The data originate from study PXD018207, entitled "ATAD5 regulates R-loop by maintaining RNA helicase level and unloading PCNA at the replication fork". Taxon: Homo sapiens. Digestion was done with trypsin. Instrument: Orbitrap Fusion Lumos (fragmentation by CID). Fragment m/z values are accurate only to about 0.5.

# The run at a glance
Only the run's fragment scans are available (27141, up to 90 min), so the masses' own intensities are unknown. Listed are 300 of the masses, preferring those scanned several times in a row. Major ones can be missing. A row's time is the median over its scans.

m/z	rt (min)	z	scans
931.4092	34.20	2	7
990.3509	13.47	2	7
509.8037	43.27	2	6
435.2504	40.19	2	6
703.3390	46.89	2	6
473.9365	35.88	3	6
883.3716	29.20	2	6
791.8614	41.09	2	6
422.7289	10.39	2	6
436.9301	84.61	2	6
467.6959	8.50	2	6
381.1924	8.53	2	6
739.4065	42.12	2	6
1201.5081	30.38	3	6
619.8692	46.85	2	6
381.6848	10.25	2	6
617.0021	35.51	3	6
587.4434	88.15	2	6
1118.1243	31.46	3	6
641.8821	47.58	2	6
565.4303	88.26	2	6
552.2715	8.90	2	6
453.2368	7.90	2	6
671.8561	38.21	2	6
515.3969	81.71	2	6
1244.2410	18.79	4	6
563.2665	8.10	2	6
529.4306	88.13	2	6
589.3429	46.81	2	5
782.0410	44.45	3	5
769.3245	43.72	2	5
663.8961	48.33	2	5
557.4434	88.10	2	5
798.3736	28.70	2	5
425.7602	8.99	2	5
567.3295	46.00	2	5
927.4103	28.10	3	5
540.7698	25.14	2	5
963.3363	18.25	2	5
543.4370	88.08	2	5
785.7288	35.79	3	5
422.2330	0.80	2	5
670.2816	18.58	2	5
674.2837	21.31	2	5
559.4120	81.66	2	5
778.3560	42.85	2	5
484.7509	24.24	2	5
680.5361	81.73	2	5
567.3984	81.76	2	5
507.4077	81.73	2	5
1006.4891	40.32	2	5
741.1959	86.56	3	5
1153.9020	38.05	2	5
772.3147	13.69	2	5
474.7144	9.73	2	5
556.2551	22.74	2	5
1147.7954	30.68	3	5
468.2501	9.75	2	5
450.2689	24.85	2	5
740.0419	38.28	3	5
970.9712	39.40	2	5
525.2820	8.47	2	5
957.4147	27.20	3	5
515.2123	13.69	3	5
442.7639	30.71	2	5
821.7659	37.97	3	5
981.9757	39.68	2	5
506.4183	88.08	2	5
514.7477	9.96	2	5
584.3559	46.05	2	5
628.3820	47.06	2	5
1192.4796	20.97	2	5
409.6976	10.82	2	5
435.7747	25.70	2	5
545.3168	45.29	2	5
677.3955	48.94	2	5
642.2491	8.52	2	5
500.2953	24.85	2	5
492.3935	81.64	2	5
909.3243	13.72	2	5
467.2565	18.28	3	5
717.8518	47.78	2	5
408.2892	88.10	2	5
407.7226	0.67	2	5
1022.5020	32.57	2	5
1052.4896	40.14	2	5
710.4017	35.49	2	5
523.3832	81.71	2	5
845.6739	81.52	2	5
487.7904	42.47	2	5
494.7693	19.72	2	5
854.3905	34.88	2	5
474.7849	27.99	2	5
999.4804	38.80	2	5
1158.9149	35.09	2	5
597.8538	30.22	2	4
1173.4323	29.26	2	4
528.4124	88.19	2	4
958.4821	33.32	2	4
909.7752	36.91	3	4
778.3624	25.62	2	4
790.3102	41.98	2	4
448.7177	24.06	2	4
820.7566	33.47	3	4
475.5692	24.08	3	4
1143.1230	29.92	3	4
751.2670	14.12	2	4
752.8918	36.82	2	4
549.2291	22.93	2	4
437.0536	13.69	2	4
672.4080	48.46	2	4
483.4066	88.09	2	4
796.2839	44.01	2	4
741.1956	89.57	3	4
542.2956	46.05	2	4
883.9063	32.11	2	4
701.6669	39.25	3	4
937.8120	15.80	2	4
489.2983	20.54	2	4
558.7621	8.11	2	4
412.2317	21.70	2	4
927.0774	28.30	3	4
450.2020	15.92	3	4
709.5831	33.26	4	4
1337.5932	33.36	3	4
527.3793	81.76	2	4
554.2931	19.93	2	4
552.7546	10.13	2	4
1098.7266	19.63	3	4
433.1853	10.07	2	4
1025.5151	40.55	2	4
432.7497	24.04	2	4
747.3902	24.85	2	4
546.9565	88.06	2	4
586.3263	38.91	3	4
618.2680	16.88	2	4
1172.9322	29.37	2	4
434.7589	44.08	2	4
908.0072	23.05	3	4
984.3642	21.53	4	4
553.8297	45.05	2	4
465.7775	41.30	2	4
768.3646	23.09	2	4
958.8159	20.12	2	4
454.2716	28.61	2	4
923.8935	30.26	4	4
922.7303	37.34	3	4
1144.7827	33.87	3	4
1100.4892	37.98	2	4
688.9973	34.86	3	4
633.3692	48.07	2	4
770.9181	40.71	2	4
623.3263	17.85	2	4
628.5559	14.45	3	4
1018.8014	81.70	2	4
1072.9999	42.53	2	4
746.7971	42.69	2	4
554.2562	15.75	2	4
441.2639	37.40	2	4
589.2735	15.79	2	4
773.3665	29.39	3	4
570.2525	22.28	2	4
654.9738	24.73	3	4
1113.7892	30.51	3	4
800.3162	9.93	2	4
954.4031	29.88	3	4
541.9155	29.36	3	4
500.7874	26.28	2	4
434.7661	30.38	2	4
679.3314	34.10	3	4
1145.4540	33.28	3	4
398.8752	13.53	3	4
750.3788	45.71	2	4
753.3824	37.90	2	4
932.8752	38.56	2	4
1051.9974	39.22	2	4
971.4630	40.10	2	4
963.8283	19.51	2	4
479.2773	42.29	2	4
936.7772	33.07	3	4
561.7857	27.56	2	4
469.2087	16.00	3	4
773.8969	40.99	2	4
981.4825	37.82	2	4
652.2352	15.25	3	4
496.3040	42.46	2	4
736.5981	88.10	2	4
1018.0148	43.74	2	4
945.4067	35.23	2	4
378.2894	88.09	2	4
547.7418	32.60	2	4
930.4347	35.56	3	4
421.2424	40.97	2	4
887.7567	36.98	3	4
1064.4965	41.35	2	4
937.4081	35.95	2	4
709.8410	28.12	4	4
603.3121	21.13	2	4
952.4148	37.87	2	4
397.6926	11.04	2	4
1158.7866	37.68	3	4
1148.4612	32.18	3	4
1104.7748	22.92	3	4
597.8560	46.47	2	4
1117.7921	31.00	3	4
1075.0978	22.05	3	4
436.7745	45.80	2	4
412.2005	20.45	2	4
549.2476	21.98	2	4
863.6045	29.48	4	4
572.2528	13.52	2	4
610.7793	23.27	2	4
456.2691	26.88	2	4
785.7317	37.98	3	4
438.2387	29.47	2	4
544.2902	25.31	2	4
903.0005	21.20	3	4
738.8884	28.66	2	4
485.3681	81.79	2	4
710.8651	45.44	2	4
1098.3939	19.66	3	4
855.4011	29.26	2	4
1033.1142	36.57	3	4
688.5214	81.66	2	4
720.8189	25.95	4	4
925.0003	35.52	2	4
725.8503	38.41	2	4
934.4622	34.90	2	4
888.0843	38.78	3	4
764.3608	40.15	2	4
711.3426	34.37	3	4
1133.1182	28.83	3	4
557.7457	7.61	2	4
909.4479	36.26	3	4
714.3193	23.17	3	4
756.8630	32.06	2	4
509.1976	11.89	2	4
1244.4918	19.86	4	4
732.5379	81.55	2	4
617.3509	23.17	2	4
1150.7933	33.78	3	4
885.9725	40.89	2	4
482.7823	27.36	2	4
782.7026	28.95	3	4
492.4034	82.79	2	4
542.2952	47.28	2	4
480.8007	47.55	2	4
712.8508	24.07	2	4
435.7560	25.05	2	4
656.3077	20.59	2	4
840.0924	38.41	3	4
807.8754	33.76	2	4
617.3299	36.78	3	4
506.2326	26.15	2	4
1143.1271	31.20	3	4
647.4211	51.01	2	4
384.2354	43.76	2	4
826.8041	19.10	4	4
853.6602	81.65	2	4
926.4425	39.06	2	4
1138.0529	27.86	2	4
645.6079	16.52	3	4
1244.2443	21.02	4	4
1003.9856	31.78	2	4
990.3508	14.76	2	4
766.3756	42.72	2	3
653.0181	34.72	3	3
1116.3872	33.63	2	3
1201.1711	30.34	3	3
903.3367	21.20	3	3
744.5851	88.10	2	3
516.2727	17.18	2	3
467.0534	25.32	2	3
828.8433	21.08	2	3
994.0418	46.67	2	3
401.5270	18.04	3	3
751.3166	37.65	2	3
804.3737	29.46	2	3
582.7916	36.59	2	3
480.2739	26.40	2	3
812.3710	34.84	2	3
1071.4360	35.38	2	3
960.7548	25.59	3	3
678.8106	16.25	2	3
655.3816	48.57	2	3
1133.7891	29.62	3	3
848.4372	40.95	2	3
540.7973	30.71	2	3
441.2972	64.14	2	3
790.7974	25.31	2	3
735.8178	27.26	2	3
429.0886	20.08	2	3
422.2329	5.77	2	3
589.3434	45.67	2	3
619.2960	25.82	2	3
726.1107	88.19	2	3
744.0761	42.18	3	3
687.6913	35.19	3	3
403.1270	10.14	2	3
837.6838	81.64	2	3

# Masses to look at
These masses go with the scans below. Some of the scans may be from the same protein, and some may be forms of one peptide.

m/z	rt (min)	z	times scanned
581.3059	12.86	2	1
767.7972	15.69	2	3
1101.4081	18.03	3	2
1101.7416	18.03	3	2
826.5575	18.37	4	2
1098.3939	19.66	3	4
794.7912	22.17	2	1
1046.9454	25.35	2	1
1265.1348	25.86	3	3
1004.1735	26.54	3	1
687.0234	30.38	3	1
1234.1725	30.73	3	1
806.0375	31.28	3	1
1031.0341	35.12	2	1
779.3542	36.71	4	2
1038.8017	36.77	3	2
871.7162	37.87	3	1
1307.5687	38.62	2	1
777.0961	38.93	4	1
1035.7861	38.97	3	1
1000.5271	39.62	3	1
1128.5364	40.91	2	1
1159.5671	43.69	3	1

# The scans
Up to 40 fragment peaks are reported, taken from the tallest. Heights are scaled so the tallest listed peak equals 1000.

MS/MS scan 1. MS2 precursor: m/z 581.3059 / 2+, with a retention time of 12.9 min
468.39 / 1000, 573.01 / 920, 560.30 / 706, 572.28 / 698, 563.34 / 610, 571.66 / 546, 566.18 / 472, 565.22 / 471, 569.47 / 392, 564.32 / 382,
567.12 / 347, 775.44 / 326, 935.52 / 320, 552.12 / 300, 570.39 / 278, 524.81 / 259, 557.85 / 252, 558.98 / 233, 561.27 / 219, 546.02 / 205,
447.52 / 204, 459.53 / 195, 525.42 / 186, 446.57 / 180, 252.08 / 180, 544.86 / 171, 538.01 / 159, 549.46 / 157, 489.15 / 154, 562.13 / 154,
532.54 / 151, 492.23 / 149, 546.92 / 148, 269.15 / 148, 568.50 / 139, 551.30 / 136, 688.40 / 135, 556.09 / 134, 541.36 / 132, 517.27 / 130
Best match: ILC(cam)SKAENAR (99%)
Assigned peaks: y8++ = 468.39, y5 = 560.30, p-H2O++ = 572.28, y7 = 775.44, y8 = 935.52, y9++ = 524.81, y5 M+1 = 561.27, y4 = 489.15, y6 = 688.40

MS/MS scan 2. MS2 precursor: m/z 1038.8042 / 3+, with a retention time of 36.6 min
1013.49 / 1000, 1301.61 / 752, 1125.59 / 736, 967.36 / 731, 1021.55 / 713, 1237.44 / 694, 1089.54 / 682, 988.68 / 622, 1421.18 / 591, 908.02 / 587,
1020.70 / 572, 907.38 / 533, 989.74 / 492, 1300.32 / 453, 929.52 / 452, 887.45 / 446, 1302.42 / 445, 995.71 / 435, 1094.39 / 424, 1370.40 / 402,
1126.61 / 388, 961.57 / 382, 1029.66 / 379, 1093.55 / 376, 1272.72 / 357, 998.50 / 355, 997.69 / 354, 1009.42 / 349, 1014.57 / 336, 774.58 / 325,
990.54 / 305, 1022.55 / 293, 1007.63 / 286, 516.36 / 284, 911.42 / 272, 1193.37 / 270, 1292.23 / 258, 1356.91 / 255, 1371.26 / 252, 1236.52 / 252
Best match: SKC(cam)HESTVC(cam)PDYQSYFHTIEELQQK (99%)
Assigned peaks: y16++ = 1013.49, b11 = 1301.61, y9 = 1125.59, y23+++ = 967.36, y20++ = 1237.44, b9 = 1089.54, y8 = 988.68, y14++ = 907.38, y8 M+1 = 989.74, b21++ = 1300.32, b8 = 929.52, y7 = 887.45, b11 M+1 = 1302.42, b16++ = 995.71, y22++ = 1370.40, y9 M+1 = 1126.61, y17++ = 1093.55, y10 = 1272.72, y6 = 774.58, y4 = 516.36, b8-H2O = 911.42, y19++ = 1193.37, b22++ = 1356.91

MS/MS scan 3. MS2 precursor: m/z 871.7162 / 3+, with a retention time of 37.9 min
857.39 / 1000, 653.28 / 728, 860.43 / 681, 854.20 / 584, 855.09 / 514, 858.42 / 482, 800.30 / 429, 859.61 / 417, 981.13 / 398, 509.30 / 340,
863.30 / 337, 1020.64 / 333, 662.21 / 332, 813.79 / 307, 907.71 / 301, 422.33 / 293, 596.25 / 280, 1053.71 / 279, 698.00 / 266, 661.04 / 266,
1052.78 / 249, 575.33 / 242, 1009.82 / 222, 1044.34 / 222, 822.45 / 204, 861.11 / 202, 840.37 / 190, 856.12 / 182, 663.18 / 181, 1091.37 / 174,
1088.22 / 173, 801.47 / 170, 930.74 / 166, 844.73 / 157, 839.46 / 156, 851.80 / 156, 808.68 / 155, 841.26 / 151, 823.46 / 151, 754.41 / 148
Best match: TSLLC(cam)SPC(cam)QTTYSGSLGFGSSSC(cam)R (90%)
Assigned peaks: y8 = 857.39, y6 = 653.28, y8 M+1 = 858.42, y7 = 800.30, b18++ = 981.13, y4 = 509.30, b6 = 662.21, b17++ = 907.71, y3 = 422.33, y5 = 596.25, b12-H2O++ = 698.00, b5 = 575.33, b19++ = 1009.82, b15++ = 822.45, y8-NH3 = 840.37, b6 M+1 = 663.18, y7 M+1 = 801.47

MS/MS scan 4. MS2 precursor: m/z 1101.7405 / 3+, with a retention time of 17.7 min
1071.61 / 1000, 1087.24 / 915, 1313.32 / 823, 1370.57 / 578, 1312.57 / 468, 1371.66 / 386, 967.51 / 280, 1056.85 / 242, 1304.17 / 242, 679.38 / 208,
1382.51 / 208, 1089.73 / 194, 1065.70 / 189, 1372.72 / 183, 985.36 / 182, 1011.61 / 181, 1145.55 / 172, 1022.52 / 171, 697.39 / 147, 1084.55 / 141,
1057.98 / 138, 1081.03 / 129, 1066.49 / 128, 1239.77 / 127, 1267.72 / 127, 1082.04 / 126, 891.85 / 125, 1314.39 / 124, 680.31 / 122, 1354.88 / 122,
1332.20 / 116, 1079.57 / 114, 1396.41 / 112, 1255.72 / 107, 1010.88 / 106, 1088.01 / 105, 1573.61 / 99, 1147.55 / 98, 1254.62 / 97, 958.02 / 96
Best match: TTC(cam)C(cam)RPSC(cam)C(cam)VSSC(cam)C(cam)RPQC(cam)C(cam)QTTC(cam)C(cam)R picked at isotope +1 (90%)
Assigned peaks: y10 = 1370.57, y20++ = 1312.57, y10 M+1 = 1371.66, b5 = 679.38, y7 = 985.36, y8 = 1145.55, y5 = 697.39, b19++ = 1239.77, b17++ = 1079.57, y15++ = 1010.88, a10 = 1254.62, b15-H2O++ = 958.02

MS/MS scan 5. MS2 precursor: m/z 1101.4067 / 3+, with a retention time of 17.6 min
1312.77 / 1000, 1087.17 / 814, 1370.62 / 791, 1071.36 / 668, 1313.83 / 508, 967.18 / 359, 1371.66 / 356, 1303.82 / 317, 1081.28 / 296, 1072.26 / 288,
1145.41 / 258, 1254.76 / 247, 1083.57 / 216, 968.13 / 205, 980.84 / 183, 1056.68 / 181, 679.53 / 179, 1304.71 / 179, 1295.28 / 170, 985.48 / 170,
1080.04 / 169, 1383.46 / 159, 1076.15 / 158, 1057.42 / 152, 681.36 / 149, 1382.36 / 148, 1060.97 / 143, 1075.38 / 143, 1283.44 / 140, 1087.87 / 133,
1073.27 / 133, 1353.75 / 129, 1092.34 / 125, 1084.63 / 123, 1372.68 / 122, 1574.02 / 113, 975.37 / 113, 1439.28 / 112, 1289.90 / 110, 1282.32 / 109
Best match: TTC(cam)C(cam)RPSC(cam)C(cam)VSSC(cam)C(cam)RPQC(cam)C(cam)QTTC(cam)C(cam)R (90%)
Assigned peaks: y20++ = 1312.77, y10 = 1370.62, b15++ = 967.18, y10 M+1 = 1371.66, b20++ = 1303.82, y8 = 1145.41, y7 = 985.48

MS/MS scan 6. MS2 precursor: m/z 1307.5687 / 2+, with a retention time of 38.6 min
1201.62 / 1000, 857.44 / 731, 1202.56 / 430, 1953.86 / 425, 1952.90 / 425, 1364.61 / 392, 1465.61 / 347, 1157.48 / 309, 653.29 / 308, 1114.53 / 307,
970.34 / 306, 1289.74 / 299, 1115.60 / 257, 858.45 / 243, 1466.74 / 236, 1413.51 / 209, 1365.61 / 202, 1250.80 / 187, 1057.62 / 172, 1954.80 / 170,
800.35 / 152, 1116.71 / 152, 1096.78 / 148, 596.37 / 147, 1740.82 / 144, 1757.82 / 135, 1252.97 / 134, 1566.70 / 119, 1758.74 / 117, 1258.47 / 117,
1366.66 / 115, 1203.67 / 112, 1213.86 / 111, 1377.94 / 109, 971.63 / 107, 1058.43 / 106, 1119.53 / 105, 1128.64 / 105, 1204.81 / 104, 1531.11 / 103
Relative to scan 3, this peptide measures about 1.00 Da heavier. The peaks in common include that scan's y5, y6, y7 and y8.
Best match: TSLLC(cam)SPC(cam)Q(deam)TTYSGSLGFGSSSC(cam)R (95%)
Assigned peaks: y12 = 1201.62, y8 = 857.44, y12 M+1 = 1202.56, y18 M+1 = 1953.86, y18 = 1952.90, y13 = 1364.61, y14 = 1465.61, y21++ = 1157.48, y6 = 653.29, y11 = 1114.53, y9 = 970.34, y11 M+1 = 1115.60, y8 M+1 = 858.45, y14 M+1 = 1466.74, b12 = 1413.51, y13 M+1 = 1365.61, b11 = 1250.80, y10 = 1057.62, y7 = 800.35, y5 = 596.37, b16-NH3 = 1740.82, b16 = 1757.82, y15 = 1566.70, b16 M+1 = 1758.74, y22++ = 1213.86, y10 M+1 = 1058.43

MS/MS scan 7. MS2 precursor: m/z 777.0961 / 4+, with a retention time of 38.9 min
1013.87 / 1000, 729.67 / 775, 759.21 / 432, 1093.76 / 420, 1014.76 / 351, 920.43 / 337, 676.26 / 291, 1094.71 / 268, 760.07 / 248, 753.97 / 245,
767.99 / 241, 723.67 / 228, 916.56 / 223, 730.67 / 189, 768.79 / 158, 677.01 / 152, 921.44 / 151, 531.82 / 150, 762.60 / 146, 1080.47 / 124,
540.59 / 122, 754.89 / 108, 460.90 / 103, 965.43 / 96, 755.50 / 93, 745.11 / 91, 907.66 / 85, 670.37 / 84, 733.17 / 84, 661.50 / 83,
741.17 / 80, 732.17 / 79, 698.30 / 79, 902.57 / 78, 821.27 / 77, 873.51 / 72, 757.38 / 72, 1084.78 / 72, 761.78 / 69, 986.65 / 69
Best match: SKC(triox)HESTVC(cam)PDYQSYFHTIEELQQK (35%)
Assigned peaks: y16++ = 1013.87, y17+++ = 729.67, y17++ = 1093.76, b8 = 920.43, y16+++ = 676.26, b8 M+1 = 921.44, b9 = 1080.47, b8++ = 460.90, y15++ = 965.43, y14++ = 907.66, b8-H2O = 902.57, b7 = 821.27, y6-NH3 = 757.38, y12++ = 761.78

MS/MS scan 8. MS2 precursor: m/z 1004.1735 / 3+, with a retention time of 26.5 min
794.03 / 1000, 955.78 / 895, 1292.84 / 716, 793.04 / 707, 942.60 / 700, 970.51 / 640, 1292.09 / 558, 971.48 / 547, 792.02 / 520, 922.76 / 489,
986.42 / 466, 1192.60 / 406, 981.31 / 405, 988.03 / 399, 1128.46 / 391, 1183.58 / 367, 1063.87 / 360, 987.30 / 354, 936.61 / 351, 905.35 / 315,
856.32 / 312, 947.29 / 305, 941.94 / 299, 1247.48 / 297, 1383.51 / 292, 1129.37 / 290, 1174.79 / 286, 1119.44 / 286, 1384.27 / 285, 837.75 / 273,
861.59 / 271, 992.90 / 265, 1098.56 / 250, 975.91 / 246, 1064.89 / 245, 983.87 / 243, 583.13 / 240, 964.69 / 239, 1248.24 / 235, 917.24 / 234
Best match: ADLEAQQESLKEEQLSLKSNHEQEVK (90%)
Assigned peaks: b21+++ = 794.03, b25+++ = 955.78, y8 = 970.51, y22++ = 1292.09, b24+++ = 922.76, y20++ = 1192.60, y19++ = 1128.46, y18++ = 1063.87, y21-H2O++ or y21-NH3++ = 1247.48, b24++ = 1383.51, y21+++ = 837.75, y22+++ = 861.59, y9 = 1098.56

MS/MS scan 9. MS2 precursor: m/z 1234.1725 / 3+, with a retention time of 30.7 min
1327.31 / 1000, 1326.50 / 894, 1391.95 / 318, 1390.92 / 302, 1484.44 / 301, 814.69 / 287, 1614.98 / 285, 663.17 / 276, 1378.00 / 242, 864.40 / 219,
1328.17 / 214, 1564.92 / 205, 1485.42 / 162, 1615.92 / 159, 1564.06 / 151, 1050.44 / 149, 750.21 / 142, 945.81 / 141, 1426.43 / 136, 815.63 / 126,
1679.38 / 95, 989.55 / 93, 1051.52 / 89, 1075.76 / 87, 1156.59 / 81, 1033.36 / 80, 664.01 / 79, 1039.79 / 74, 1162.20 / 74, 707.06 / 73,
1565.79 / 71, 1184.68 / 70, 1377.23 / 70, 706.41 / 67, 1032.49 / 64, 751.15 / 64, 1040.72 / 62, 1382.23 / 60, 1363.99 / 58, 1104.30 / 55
Best match: GC(cam)QQTC(cam)WEPTSC(cam)QTSYVESSPC(cam)QTSC(cam)YRPR (90%)
Assigned peaks: y22++ = 1326.50, y23++ = 1390.92, y13++ = 814.69, y10++ = 663.17, y25++ = 1564.06, b8 or y8-NH3 = 1050.44, y12++ = 750.21, y15++ = 945.81, b8-NH3 = 1033.36, y17++ = 1039.79, y28+++ = 1162.20, y11++ = 706.41, b8-H2O = 1032.49

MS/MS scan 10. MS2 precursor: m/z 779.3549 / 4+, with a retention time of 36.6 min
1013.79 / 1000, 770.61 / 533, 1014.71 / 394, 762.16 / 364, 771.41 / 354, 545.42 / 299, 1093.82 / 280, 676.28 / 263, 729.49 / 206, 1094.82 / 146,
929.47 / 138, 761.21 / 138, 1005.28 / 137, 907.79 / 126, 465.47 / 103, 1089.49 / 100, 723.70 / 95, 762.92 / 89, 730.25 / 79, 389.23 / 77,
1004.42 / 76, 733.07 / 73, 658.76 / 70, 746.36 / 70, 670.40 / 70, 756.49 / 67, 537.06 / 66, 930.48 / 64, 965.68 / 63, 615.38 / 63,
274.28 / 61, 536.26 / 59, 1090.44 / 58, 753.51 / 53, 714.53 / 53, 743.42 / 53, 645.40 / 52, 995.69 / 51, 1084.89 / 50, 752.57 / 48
Same neutral mass as scan 2, in a different charge state and at about the same time. Recurring here: scan 2's b8, b9, b16++, y14++, y16++ and y17++.
Best match: SKC(cam)HESTVC(cam)PDYQSYFHTIEELQQK (90%)
Assigned peaks: y16++ = 1013.79, y12++ = 762.16, b9++ = 545.42, y17++ = 1093.82, y16+++ = 676.28, b6 or y17+++ = 729.49, b8 = 929.47, y14++ = 907.79, b8++ = 465.47, b9 = 1089.49, b12++ = 733.07, b8 M+1 = 930.48, b9 M+1 = 1090.44, y5 = 645.40, b16++ = 995.69

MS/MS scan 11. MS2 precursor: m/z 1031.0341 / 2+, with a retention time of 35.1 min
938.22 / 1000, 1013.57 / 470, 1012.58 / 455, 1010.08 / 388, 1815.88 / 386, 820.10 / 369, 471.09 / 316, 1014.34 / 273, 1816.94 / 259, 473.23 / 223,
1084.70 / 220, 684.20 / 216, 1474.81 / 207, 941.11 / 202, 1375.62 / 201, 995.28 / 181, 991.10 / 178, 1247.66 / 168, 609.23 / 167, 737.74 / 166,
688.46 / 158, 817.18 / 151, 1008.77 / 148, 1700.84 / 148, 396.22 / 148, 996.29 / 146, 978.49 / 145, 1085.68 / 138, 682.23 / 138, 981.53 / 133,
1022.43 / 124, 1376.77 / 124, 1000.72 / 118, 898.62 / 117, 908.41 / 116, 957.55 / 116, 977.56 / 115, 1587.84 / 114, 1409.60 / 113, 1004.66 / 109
Best match: ADLERQNQEYQVLLDVK (99%)
Assigned peaks: y15++ = 938.22, b15 = 1815.88, b15 M+1 = 1816.94, b9 = 1084.70, b12 = 1474.81, b11 = 1375.62, b10 = 1247.66, b11++ = 688.46, y13++ = 817.18, b14 = 1700.84, b9 M+1 = 1085.68, b11 M+1 = 1376.77, b15++ = 908.41, y8 = 977.56, b13 = 1587.84

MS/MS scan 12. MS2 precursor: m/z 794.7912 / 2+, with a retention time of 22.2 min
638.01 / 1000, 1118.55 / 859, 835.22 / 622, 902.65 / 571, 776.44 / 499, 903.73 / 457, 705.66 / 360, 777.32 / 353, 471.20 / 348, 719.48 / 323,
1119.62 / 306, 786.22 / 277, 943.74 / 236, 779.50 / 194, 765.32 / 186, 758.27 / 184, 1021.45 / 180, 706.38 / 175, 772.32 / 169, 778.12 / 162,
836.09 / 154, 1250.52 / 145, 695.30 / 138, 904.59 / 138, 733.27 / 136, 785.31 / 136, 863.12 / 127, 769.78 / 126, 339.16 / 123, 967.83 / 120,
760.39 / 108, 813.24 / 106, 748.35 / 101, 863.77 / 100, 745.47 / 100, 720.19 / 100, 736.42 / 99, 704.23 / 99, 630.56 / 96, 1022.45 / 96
Best match: C(triox)YRPHC(cam)GQSLC(cam)C(cam) (90%)
Assigned peaks: y10++ = 638.01, y9 = 1118.55, b3 = 471.20, y11++ = 719.48, y9 M+1 = 1119.62, y8 = 1021.45, b10 = 1250.52, y2 = 339.16, y8 M+1 = 1022.45

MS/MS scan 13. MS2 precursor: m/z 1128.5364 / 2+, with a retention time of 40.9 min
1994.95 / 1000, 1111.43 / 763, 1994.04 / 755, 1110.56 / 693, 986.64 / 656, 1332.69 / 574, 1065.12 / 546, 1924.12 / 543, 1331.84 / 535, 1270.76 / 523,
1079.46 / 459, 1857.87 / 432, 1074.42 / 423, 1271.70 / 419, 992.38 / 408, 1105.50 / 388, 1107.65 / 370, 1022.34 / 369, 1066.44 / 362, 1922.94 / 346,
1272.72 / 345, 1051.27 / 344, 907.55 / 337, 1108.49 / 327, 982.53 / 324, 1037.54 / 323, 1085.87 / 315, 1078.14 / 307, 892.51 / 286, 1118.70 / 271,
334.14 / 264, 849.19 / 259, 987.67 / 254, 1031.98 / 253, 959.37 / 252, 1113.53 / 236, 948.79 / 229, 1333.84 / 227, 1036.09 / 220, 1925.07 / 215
Best match: NVSVSPIDIGC(cam)QPGAEANIAPM(ox) (55%)
Assigned peaks: b20 M+1 = 1994.95, b20 = 1994.04, y10 = 986.64, y13 = 1331.84, b12 = 1270.76, b12 M+1 = 1271.70, b19 = 1922.94, b9-H2O = 907.55, b10 = 982.53, y3 = 334.14, y10 M+1 = 987.67

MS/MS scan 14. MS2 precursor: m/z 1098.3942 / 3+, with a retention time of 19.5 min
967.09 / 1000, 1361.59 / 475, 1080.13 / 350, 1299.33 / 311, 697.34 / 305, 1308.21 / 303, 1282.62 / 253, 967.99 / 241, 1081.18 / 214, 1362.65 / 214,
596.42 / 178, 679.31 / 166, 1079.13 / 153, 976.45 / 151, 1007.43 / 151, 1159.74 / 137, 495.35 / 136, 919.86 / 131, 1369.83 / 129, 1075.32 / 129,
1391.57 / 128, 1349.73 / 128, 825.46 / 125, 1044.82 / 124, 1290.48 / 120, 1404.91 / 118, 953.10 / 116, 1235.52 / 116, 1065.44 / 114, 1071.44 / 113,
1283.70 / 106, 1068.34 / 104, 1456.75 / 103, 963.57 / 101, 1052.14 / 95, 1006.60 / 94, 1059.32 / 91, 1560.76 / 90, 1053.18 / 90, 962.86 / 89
Best match: TTC(cam)C(cam)RPSC(cam)C(cam)VSSC(cam)C(cam)RPQC(cam)C(triox)QTTC(cam)C(cam)R (40%)
Assigned peaks: b15++ = 967.09, y10 = 1361.59, b20++ = 1299.33, y5 = 697.34, y20++ = 1308.21, b10 = 1282.62, y10 M+1 = 1362.65, y4 = 596.42, b5 = 679.31, y7 = 976.45, b18++ = 1159.74, y3 = 495.35, b11 = 1369.83, b21++ = 1349.73, y6 = 825.46, b10 M+1 = 1283.70, b12 = 1456.75, y15++ or b16-H2O++ = 1006.60, y14++ = 962.86

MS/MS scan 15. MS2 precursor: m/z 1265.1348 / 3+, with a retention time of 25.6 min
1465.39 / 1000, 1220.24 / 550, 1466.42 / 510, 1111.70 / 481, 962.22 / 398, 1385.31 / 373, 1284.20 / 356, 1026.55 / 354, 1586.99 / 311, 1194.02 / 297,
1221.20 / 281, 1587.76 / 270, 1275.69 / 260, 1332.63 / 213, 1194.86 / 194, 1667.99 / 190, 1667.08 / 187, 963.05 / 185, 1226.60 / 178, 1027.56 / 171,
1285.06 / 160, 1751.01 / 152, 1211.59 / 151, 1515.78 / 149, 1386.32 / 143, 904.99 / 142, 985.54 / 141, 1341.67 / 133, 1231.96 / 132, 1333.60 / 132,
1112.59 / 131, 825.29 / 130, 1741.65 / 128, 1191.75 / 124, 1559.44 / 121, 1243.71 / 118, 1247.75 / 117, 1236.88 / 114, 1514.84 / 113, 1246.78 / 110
Best match: VNSC(cam)C(cam)GSVC(cam)SDQGC(cam)GLEN(deam)C(cam)C(cam)RPSYC(cam)QTTC(cam)C(cam)R (40%) / VNSC(cam)C(cam)GSVC(cam)SDQGC(cam)GLENC(cam)C(cam)RPSYC(cam)QTTC(cam)C(cam)R picked at isotope +1 (20%) / VNSC(cam)C(cam)GSVC(cam)SDQ(deam)GC(cam)GLENC(cam)C(cam)RPSYC(cam)QTTC(cam)C(cam)R (15%) / VN(deam)SC(cam)C(cam)GSVC(cam)SDQGC(cam)GLENC(cam)C(cam)RPSYC(cam)QTTC(cam)C(cam)R (5%)
Assigned peaks for the first candidate: y23++ = 1465.39, y19++ = 1220.24, y22++ = 1385.31, y26++ = 1586.99, y20-H2O++ = 1275.69, y10 = 1332.63, y27++ = 1667.08, b11 = 1226.60, y19-H2O++ = 1211.59, y13++ = 904.99, y7 = 985.54, y10 M+1 = 1333.60, y6 or y12++ = 825.29, b16 = 1741.65

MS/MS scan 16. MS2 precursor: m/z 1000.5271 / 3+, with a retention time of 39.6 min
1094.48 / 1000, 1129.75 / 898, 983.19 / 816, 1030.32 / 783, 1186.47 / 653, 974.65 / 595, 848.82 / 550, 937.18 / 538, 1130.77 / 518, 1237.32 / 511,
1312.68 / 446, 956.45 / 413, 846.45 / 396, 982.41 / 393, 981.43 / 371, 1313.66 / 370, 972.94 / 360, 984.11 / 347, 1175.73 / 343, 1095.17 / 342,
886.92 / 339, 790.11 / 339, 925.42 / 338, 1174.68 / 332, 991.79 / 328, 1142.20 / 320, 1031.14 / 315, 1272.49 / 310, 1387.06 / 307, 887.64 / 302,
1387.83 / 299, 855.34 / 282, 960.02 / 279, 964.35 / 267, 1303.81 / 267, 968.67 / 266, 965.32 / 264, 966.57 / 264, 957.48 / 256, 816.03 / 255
Best match: LLDDATLAKADLEAQQESLKEEQLSLK (99%)
Assigned peaks: y19++ = 1094.48, y20++ = 1129.75, y18++ = 1030.32, y21++ = 1186.47, y8 = 974.65, b16++ or y23+++ = 848.82, y16++ = 937.18, y7 = 846.45, y24+++ = 886.92, y25+++ = 925.42, y10 = 1174.68, b21++ = 1142.20, y23++ = 1272.49, y25++ = 1387.06, y11 = 1303.81, y14++ = 816.03

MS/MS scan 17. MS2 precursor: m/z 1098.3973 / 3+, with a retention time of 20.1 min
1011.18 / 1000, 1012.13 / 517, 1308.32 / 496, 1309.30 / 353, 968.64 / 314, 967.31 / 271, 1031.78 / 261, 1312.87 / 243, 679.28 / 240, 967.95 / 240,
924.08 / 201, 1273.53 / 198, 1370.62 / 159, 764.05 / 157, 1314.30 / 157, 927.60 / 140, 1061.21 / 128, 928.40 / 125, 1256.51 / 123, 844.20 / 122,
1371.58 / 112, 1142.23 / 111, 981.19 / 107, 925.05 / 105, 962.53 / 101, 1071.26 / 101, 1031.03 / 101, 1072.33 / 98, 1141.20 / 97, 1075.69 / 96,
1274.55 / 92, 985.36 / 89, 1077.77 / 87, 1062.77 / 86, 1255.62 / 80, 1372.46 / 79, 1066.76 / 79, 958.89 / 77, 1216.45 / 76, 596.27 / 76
Best match: TTC(cam)C(cam)RPSC(cam)C(triox)VSSC(cam)C(cam)RPQC(cam)C(cam)QTTC(cam)C(cam)R (35%)
Assigned peaks: y15++ or b16++ = 1011.18, y20++ = 1308.32, y14++ or y7-H2O = 967.31, b5 = 679.28, y13++ = 924.08, y9 or b10 = 1273.53, y10 = 1370.62, y11++ = 764.05, b10-NH3 or y9-NH3 = 1256.51, y12++ = 844.20, y10 M+1 = 1371.58, b15++ = 962.53, y7 = 985.36, b17-NH3++ = 1066.76, y4 = 596.27

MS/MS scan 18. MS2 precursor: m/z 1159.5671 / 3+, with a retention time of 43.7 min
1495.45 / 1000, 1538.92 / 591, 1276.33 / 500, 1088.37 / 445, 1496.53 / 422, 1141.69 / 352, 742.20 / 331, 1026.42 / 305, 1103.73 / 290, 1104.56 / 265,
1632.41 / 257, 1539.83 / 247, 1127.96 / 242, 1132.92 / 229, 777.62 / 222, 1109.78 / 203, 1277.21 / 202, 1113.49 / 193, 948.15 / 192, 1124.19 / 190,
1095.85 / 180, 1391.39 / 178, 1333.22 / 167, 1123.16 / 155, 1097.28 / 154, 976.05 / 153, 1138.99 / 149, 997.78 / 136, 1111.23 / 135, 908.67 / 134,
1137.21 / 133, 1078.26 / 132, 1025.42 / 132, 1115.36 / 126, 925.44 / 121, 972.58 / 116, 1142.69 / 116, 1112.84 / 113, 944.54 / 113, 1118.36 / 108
Best match: NVSVSPIDIGC(cam)QPGAEANIAPM(ox)C(cam)LLANVAHANR picked at isotope +1 (50%) / NVSVSPIDIGC(cam)Q(deam)PGAEANIAPM(ox)C(cam)LLANVAHANR (30%)
The extra dalton could be deamidation or an isotope peak.
Assigned peaks for the first candidate: y28++ = 1495.45, y29++ = 1538.92, y24++ = 1276.33, y31+++ = 1088.37, y13++ = 742.20, y19++ or y29+++ = 1026.42, y21++ = 1103.73, y14++ = 777.62, b20++ = 997.78, b9 = 925.44

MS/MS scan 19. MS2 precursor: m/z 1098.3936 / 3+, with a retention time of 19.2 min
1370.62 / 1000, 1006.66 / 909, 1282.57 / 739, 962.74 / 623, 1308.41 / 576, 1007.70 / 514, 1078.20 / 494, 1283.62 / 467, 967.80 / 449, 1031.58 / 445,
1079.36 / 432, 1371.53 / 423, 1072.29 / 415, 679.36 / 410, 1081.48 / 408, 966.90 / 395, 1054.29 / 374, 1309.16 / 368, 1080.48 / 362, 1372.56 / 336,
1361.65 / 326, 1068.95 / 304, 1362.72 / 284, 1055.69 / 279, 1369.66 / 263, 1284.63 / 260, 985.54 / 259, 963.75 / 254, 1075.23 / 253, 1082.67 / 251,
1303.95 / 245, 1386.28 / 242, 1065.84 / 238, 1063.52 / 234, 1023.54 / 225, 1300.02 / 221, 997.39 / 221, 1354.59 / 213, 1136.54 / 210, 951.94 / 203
Best match: TTC(cam)C(cam)RPSC(cam)C(cam)VSSC(cam)C(triox)RPQC(cam)C(cam)QTTC(cam)C(cam)R (35%)
Assigned peaks: y10 = 1370.62, y15++ = 1006.66, b10 = 1282.57, b15++ or y14++ = 962.74, y20++ = 1308.41, b10 M+1 = 1283.62, y10 M+1 = 1371.53, b5 = 679.36, b11 = 1369.66, y7 = 985.54, b17++ = 1075.23, y21++ = 1386.28, b8 = 1023.54, y15-H2O++ = 997.39

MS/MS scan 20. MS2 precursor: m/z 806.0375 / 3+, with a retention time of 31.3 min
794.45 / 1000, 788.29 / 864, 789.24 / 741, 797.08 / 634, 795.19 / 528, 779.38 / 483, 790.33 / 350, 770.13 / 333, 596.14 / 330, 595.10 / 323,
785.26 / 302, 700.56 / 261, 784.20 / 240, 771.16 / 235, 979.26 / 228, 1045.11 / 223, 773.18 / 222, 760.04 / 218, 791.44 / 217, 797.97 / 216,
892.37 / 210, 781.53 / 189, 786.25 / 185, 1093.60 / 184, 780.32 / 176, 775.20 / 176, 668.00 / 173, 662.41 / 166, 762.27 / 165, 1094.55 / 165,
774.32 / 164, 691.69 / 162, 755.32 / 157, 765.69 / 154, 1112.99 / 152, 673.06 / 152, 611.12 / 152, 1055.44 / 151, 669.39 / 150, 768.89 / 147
Best match: QAQHTLKDC(cam)LQNSLC(cam)EAEDR (90%)
Assigned peaks: y6 = 779.38, y8 = 979.26, y17++ = 1045.11, y7 = 892.37, y9 = 1093.60, y6 M+1 = 780.32, y11++ = 668.00, b11++ or b6-NH3 = 662.41, y6-NH3 = 762.27

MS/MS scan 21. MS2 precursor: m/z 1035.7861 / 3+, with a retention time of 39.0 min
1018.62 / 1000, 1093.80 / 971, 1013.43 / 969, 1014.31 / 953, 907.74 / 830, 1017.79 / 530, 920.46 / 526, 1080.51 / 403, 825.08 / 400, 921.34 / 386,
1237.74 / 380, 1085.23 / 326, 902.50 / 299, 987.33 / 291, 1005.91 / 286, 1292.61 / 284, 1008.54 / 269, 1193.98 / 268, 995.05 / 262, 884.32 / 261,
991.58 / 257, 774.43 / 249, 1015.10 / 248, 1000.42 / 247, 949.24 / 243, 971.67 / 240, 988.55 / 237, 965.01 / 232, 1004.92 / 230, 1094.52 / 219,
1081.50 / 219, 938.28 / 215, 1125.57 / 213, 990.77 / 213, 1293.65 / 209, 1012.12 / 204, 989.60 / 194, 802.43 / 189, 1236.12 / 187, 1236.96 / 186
Best match: SKC(triox)HESTVC(cam)PDYQSYFHTIEELQQK (35%)
Assigned peaks: y17++ = 1093.80, y16++ = 1013.43, y14++ = 907.74, b8 = 920.46, b9 = 1080.51, b8 M+1 = 921.34, b8-H2O = 902.50, b11 = 1292.61, y19++ = 1193.98, y6 = 774.43, y8-NH3 = 971.67, y15++ = 965.01, b9 M+1 = 1081.50, y9 = 1125.57, b11 M+1 = 1293.65

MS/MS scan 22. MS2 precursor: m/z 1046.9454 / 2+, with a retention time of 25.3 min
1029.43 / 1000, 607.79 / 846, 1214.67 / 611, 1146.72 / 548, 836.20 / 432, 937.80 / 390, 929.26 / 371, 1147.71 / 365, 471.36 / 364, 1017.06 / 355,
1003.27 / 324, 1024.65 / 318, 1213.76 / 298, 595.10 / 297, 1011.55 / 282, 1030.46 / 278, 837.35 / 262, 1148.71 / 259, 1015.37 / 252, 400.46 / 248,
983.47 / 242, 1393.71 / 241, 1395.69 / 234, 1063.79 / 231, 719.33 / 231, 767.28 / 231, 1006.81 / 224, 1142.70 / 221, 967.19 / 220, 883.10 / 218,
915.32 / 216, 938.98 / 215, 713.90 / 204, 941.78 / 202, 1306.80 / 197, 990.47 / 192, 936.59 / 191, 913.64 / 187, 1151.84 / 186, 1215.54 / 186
Best match: TSSYSSSSC(cam)PLGC(cam)TM(ox)APGAR (90%)
Assigned peaks: b12 = 1214.67, y11 = 1146.72, y11 M+1 = 1147.71, y5 = 471.36, y4 = 400.46, y13 = 1393.71, y7 = 719.33, y12 = 1306.80, y9 = 936.59, b12 M+1 = 1215.54

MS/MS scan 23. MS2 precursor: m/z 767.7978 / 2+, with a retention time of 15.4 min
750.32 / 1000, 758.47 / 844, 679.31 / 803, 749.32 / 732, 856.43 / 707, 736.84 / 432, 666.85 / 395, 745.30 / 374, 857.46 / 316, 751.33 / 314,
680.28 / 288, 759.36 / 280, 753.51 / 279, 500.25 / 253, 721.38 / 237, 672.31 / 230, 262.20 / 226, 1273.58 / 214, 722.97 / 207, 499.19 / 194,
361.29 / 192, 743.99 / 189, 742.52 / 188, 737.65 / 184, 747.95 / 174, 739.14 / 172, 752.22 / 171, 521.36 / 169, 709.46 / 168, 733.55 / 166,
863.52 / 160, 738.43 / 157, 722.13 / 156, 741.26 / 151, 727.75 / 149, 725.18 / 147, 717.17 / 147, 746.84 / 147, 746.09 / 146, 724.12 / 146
Best match: TTC(cam)C(cam)RPSC(triox)C(cam)VSR (90%)
Assigned peaks: b5 = 679.31, y7 = 856.43, y10++ = 666.85, y7 M+1 = 857.46, b5 M+1 = 680.28, y5 = 672.31, y2 = 262.20, b10 = 1273.58, y3 = 361.29, y4 = 521.36, b7 = 863.52, y6-H2O = 741.26

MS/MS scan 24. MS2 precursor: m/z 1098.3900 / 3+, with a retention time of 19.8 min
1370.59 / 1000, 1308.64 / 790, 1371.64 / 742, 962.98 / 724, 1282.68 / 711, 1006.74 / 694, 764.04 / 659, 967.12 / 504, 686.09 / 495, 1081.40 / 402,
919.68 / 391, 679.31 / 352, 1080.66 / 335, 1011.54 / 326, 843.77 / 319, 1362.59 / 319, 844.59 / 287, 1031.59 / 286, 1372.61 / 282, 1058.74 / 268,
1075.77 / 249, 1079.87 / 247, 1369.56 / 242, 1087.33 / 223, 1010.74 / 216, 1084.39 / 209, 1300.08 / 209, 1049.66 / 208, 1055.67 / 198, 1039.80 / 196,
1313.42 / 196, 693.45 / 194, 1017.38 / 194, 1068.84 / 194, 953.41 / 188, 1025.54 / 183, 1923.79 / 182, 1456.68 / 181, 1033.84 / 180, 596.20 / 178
Best match: TTC(cam)C(cam)RPSC(cam)C(cam)VSSC(triox)C(cam)RPQC(cam)C(cam)QTTC(cam)C(cam)R (40%)
Assigned peaks: y10 = 1370.59, y10 M+1 = 1371.64, b10 = 1282.68, y15++ = 1006.74, y11++ = 764.04, y13++ = 919.68, b5 = 679.31, y12++ = 843.77, b11 = 1369.56, b16++ = 1010.74, b15-H2O++ = 953.41, b15 = 1923.79, b12 = 1456.68, y4 = 596.20

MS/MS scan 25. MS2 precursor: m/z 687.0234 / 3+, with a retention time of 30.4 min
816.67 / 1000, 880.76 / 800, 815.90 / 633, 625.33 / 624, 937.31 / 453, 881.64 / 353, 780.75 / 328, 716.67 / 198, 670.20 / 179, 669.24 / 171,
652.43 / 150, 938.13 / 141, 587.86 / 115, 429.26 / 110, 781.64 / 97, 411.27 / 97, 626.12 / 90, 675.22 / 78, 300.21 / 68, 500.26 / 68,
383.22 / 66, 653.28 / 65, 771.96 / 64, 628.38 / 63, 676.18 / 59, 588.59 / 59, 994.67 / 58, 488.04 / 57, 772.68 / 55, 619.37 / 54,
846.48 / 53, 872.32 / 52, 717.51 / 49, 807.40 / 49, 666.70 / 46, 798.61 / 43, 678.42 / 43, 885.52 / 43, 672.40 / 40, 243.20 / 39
Compared with scan 16, the neutral mass is about 940.51 Da lighter. Shared peaks include scan 16's y7, y14++ and y16++. Moved by the same mass, divided by the ion's charge: that scan's y21++ to 716.67 (y12++ here).
Best match: ADLEAQQESLKEEQLSLK (99%)
Assigned peaks: y15++ = 880.76, y14++ = 815.90, y16+++ = 625.33, y16++ = 937.31, y13++ = 780.75, y12++ = 716.67, y11++ = 652.43, y10++ = 587.86, b4 = 429.26, b4-H2O = 411.27, b3 = 300.21, b5 = 500.26, b6 = 628.38, y17++ = 994.67, y8++ = 488.04, y7 = 846.48, b8 = 885.52, y2-NH3 = 243.20

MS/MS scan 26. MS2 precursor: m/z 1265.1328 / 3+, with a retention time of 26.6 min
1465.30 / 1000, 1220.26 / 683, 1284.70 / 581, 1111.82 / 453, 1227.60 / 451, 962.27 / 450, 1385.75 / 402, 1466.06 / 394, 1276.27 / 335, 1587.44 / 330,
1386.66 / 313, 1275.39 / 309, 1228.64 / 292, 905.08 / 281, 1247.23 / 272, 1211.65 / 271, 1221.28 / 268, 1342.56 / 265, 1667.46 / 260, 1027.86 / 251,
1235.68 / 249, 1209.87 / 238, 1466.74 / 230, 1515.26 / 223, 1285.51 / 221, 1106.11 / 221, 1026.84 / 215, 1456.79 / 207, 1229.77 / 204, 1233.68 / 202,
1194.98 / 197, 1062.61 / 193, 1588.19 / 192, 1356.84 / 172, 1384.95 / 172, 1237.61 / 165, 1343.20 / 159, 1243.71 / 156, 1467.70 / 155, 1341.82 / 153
Best match: VNSC(cam)C(cam)GSVC(cam)SDQGC(cam)GLEN(deam)C(cam)C(cam)RPSYC(cam)QTTC(cam)C(cam)R (50%) / VNSC(cam)C(cam)GSVC(cam)SDQGC(cam)GLENC(cam)C(cam)RPSYC(cam)Q(deam)TTC(cam)C(cam)R (35%)
Localization is not certain.
Assigned peaks for the first candidate: y23++ = 1465.30, y19++ = 1220.26, y20++ = 1284.70, y17++ or y27+++ = 1111.82, y14++ = 962.27, y22++ = 1385.75, y26++ = 1587.44, y13++ = 905.08, y19-H2O++ = 1211.65, y27++ = 1667.46, y9 = 1235.68, y24++ = 1515.26, y15++ = 1026.84, y21++ = 1341.82

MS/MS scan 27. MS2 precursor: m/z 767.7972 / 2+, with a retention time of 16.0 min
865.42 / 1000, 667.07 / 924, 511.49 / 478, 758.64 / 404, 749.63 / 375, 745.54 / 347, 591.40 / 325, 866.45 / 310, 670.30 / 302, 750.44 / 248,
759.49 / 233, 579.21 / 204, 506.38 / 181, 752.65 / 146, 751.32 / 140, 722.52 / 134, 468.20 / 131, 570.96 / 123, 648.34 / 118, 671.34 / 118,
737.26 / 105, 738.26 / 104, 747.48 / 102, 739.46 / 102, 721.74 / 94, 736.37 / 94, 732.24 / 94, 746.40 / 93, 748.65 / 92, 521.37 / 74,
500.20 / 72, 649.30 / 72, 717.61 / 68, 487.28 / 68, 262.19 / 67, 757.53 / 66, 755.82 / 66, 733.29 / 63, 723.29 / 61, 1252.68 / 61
The same precursor as scan 23. A modification may sit on another residue here, which would move the fragments between the two sites. Shared peaks include that scan's y2, y4 and y10++.
Best match: TTC(triox)C(cam)RPSC(cam)C(cam)VSR (90%)
Assigned peaks: y7 = 865.42, y10++ = 667.07, y8++ = 511.49, p-H2O++ = 758.64, y9++ = 591.40, y7 M+1 = 866.45, b5 = 670.30, b5 M+1 = 671.34, y4 = 521.37, y11++ = 717.61, y2 = 262.19

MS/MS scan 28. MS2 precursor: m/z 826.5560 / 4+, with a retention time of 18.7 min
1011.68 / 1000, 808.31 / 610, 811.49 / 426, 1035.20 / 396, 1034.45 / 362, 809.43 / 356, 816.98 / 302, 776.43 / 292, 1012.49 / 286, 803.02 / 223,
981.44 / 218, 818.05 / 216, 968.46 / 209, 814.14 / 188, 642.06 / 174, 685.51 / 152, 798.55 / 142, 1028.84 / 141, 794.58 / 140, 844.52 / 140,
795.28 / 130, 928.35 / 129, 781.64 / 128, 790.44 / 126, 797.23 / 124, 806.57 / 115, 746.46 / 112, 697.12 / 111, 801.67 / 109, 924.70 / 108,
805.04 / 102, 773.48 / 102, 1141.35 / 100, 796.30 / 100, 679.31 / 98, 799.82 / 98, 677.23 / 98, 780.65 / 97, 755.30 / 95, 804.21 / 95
Best match: TTC(cam)C(cam)RPSC(cam)C(cam)VSSC(cam)C(cam)RPQC(cam)C(cam)QTTC(cam)C(cam)R picked at isotope +1 (25%) / TTC(cam)C(cam)RPSC(cam)C(cam)VSSC(cam)C(cam)R(cit)PQC(cam)C(cam)QTTC(cam)C(cam)R (25%) / TTC(cam)C(cam)RPSC(cam)C(cam)VSSC(cam)C(cam)RPQC(cam)C(cam)Q(deam)TTC(cam)C(cam)R (20%) / TTC(cam)C(cam)RPSC(cam)C(cam)VSSC(cam)C(cam)RPQ(deam)C(cam)C(cam)QTTC(cam)C(cam)R (20%)
Assigned peaks for the first candidate: y23+++ = 1034.45, b6 = 776.43, y5 = 697.12, b5 = 679.31

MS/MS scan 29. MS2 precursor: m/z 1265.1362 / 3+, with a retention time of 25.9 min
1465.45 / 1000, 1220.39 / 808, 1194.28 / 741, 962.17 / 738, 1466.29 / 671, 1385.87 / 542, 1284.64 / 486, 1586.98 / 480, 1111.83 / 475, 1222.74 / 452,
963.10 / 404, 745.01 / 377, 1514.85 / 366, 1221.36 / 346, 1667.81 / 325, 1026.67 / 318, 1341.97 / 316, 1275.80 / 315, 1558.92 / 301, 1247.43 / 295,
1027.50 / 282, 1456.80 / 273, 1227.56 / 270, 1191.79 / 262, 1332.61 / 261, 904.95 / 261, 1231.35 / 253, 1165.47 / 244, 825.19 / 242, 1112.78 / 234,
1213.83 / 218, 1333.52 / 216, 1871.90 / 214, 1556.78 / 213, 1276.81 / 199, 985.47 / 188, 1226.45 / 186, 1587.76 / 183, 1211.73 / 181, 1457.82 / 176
Best match: VNSC(cam)C(cam)GSVC(cam)SDQGC(cam)GLEN(deam)C(cam)C(cam)RPSYC(cam)QTTC(cam)C(cam)R (80%) / VNSC(cam)C(cam)GSVC(cam)SDQ(deam)GC(cam)GLENC(cam)C(cam)RPSYC(cam)QTTC(cam)C(cam)R (5%)
Localization is not certain.
Assigned peaks for the first candidate: y23++ = 1465.45, y19++ = 1220.39, y29+++ = 1194.28, y22++ = 1385.87, y20++ = 1284.64, y26++ = 1586.98, y17++ or y27+++ = 1111.83, y11++ = 745.01, y24++ = 1514.85, y15++ = 1026.67, y21++ = 1341.97, y25++ = 1558.92, y23-H2O++ = 1456.80, y18++ = 1191.79, y10 = 1332.61, y13++ = 904.95, b21++ = 1231.35, y28+++ = 1165.47, y6 = 825.19, y10 M+1 = 1333.52, y7 = 985.47, b11 = 1226.45, y19-H2O++ = 1211.73

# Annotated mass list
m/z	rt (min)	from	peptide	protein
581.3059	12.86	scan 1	ILC(cam)SKAENAR	KRT38 (or a close relative), a contaminant
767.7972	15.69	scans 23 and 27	TTC(cam)C(cam)RPSC(triox)C(cam)VSR	KRTAP4-4 (or a close relative), a contaminant
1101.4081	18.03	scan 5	TTC(cam)C(cam)RPSC(cam)C(cam)VSSC(cam)C(cam)RPQC(cam)C(cam)QTTC(cam)C(cam)R	KRTAP4-4 (or a close relative), a contaminant
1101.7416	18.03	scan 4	TTC(cam)C(cam)RPSC(cam)C(cam)VSSC(cam)C(cam)RPQC(cam)C(cam)QTTC(cam)C(cam)R picked at isotope +1	KRTAP4-4 (or a close relative), a contaminant
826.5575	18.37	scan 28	TTC(cam)C(cam)RPSC(cam)C(cam)VSSC(cam)C(cam)RPQC(cam)C(cam)QTTC(cam)C(cam)R picked at isotope +1 (modification uncertain)	KRTAP4-4 (or a close relative), a contaminant
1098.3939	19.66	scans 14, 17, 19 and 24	TTC(cam)C(cam)RPSC(cam)C(cam)VSSC(triox)C(cam)RPQC(cam)C(cam)QTTC(cam)C(cam)R (only a guess)	KRTAP4-4 (or a close relative), a contaminant, if the peptide is right
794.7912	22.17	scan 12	C(triox)YRPHC(cam)GQSLC(cam)C(cam)	KRTAP4-4 (or a close relative), a contaminant
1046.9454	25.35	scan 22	TSSYSSSSC(cam)PLGC(cam)TM(ox)APGAR	KRT38 (or a close relative), a contaminant
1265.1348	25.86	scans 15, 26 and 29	VNSC(cam)C(cam)GSVC(cam)SDQGC(cam)GLEN(deam)C(cam)C(cam)RPSYC(cam)QTTC(cam)C(cam)R (site uncertain)	KRTAP4-4 (or a close relative), a contaminant
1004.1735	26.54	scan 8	ADLEAQQESLKEEQLSLKSNHEQEVK	KRT38 (or a close relative), a contaminant
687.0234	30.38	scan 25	ADLEAQQESLKEEQLSLK	KRT38 (or a close relative), a contaminant
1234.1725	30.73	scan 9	GC(cam)QQTC(cam)WEPTSC(cam)QTSYVESSPC(cam)QTSC(cam)YRPR	KRTAP13-1 (or a close relative), a contaminant
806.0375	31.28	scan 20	QAQHTLKDC(cam)LQNSLC(cam)EAEDR	KRT38 (or a close relative), a contaminant
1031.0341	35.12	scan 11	ADLERQNQEYQVLLDVK	KRT38 (or a close relative), a contaminant
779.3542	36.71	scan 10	SKC(cam)HESTVC(cam)PDYQSYFHTIEELQQK	KRT38 (or a close relative), a contaminant
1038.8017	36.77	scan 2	SKC(cam)HESTVC(cam)PDYQSYFHTIEELQQK	KRT38 (or a close relative), a contaminant
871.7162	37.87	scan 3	TSLLC(cam)SPC(cam)QTTYSGSLGFGSSSC(cam)R	KRTAP13-1 (or a close relative), a contaminant
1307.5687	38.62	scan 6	TSLLC(cam)SPC(cam)Q(deam)TTYSGSLGFGSSSC(cam)R	KRTAP13-1 (or a close relative), a contaminant
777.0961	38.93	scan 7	SKC(triox)HESTVC(cam)PDYQSYFHTIEELQQK (only a guess)	KRT38 (or a close relative), a contaminant, if the peptide is right
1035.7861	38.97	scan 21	SKC(triox)HESTVC(cam)PDYQSYFHTIEELQQK (only a guess)	KRT38 (or a close relative), a contaminant, if the peptide is right
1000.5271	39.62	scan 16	LLDDATLAKADLEAQQESLKEEQLSLK	KRT38 (or a close relative), a contaminant
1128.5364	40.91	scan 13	NVSVSPIDIGC(cam)QPGAEANIAPM(ox) (uncertain)	KRT38 (or a close relative), a contaminant, if the peptide is right
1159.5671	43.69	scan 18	NVSVSPIDIGC(cam)QPGAEANIAPM(ox)C(cam)LLANVAHANR picked at isotope +1 (only a guess)	KRT38 (or a close relative), a contaminant, if the peptide is right

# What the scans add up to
- Scans 1, 2, 8, 10, 11, 16, 20, 22 and 25: 8 peptides of Keratin, type I cuticular Ha8 (KRT38, O76015), a common contaminant. These scans cover residues 2-21, 140-174, 213-247, 335-354 and 378-394 of its 456 residues. 6 of the peptides could also come from a close relative. Scans 7, 13, 18 and 21 may belong here too.
- Scans 3, 6 and 9: 2 peptides of Keratin-associated protein 13-1 (KRTAP13-1, Q8IUC0), a common contaminant. These scans cover residues 55-108 of its 172 residues.
- Scans 4, 5, 12, 23, 26, 27, 28 and 29: 4 peptides of Keratin-associated protein 4-4 (KRTAP4-4, Q9BYR3), a common contaminant. These scans cover residues 2-57 and 143-166 of its 166 residues. Scans 14, 15, 17, 19 and 24 may belong here too.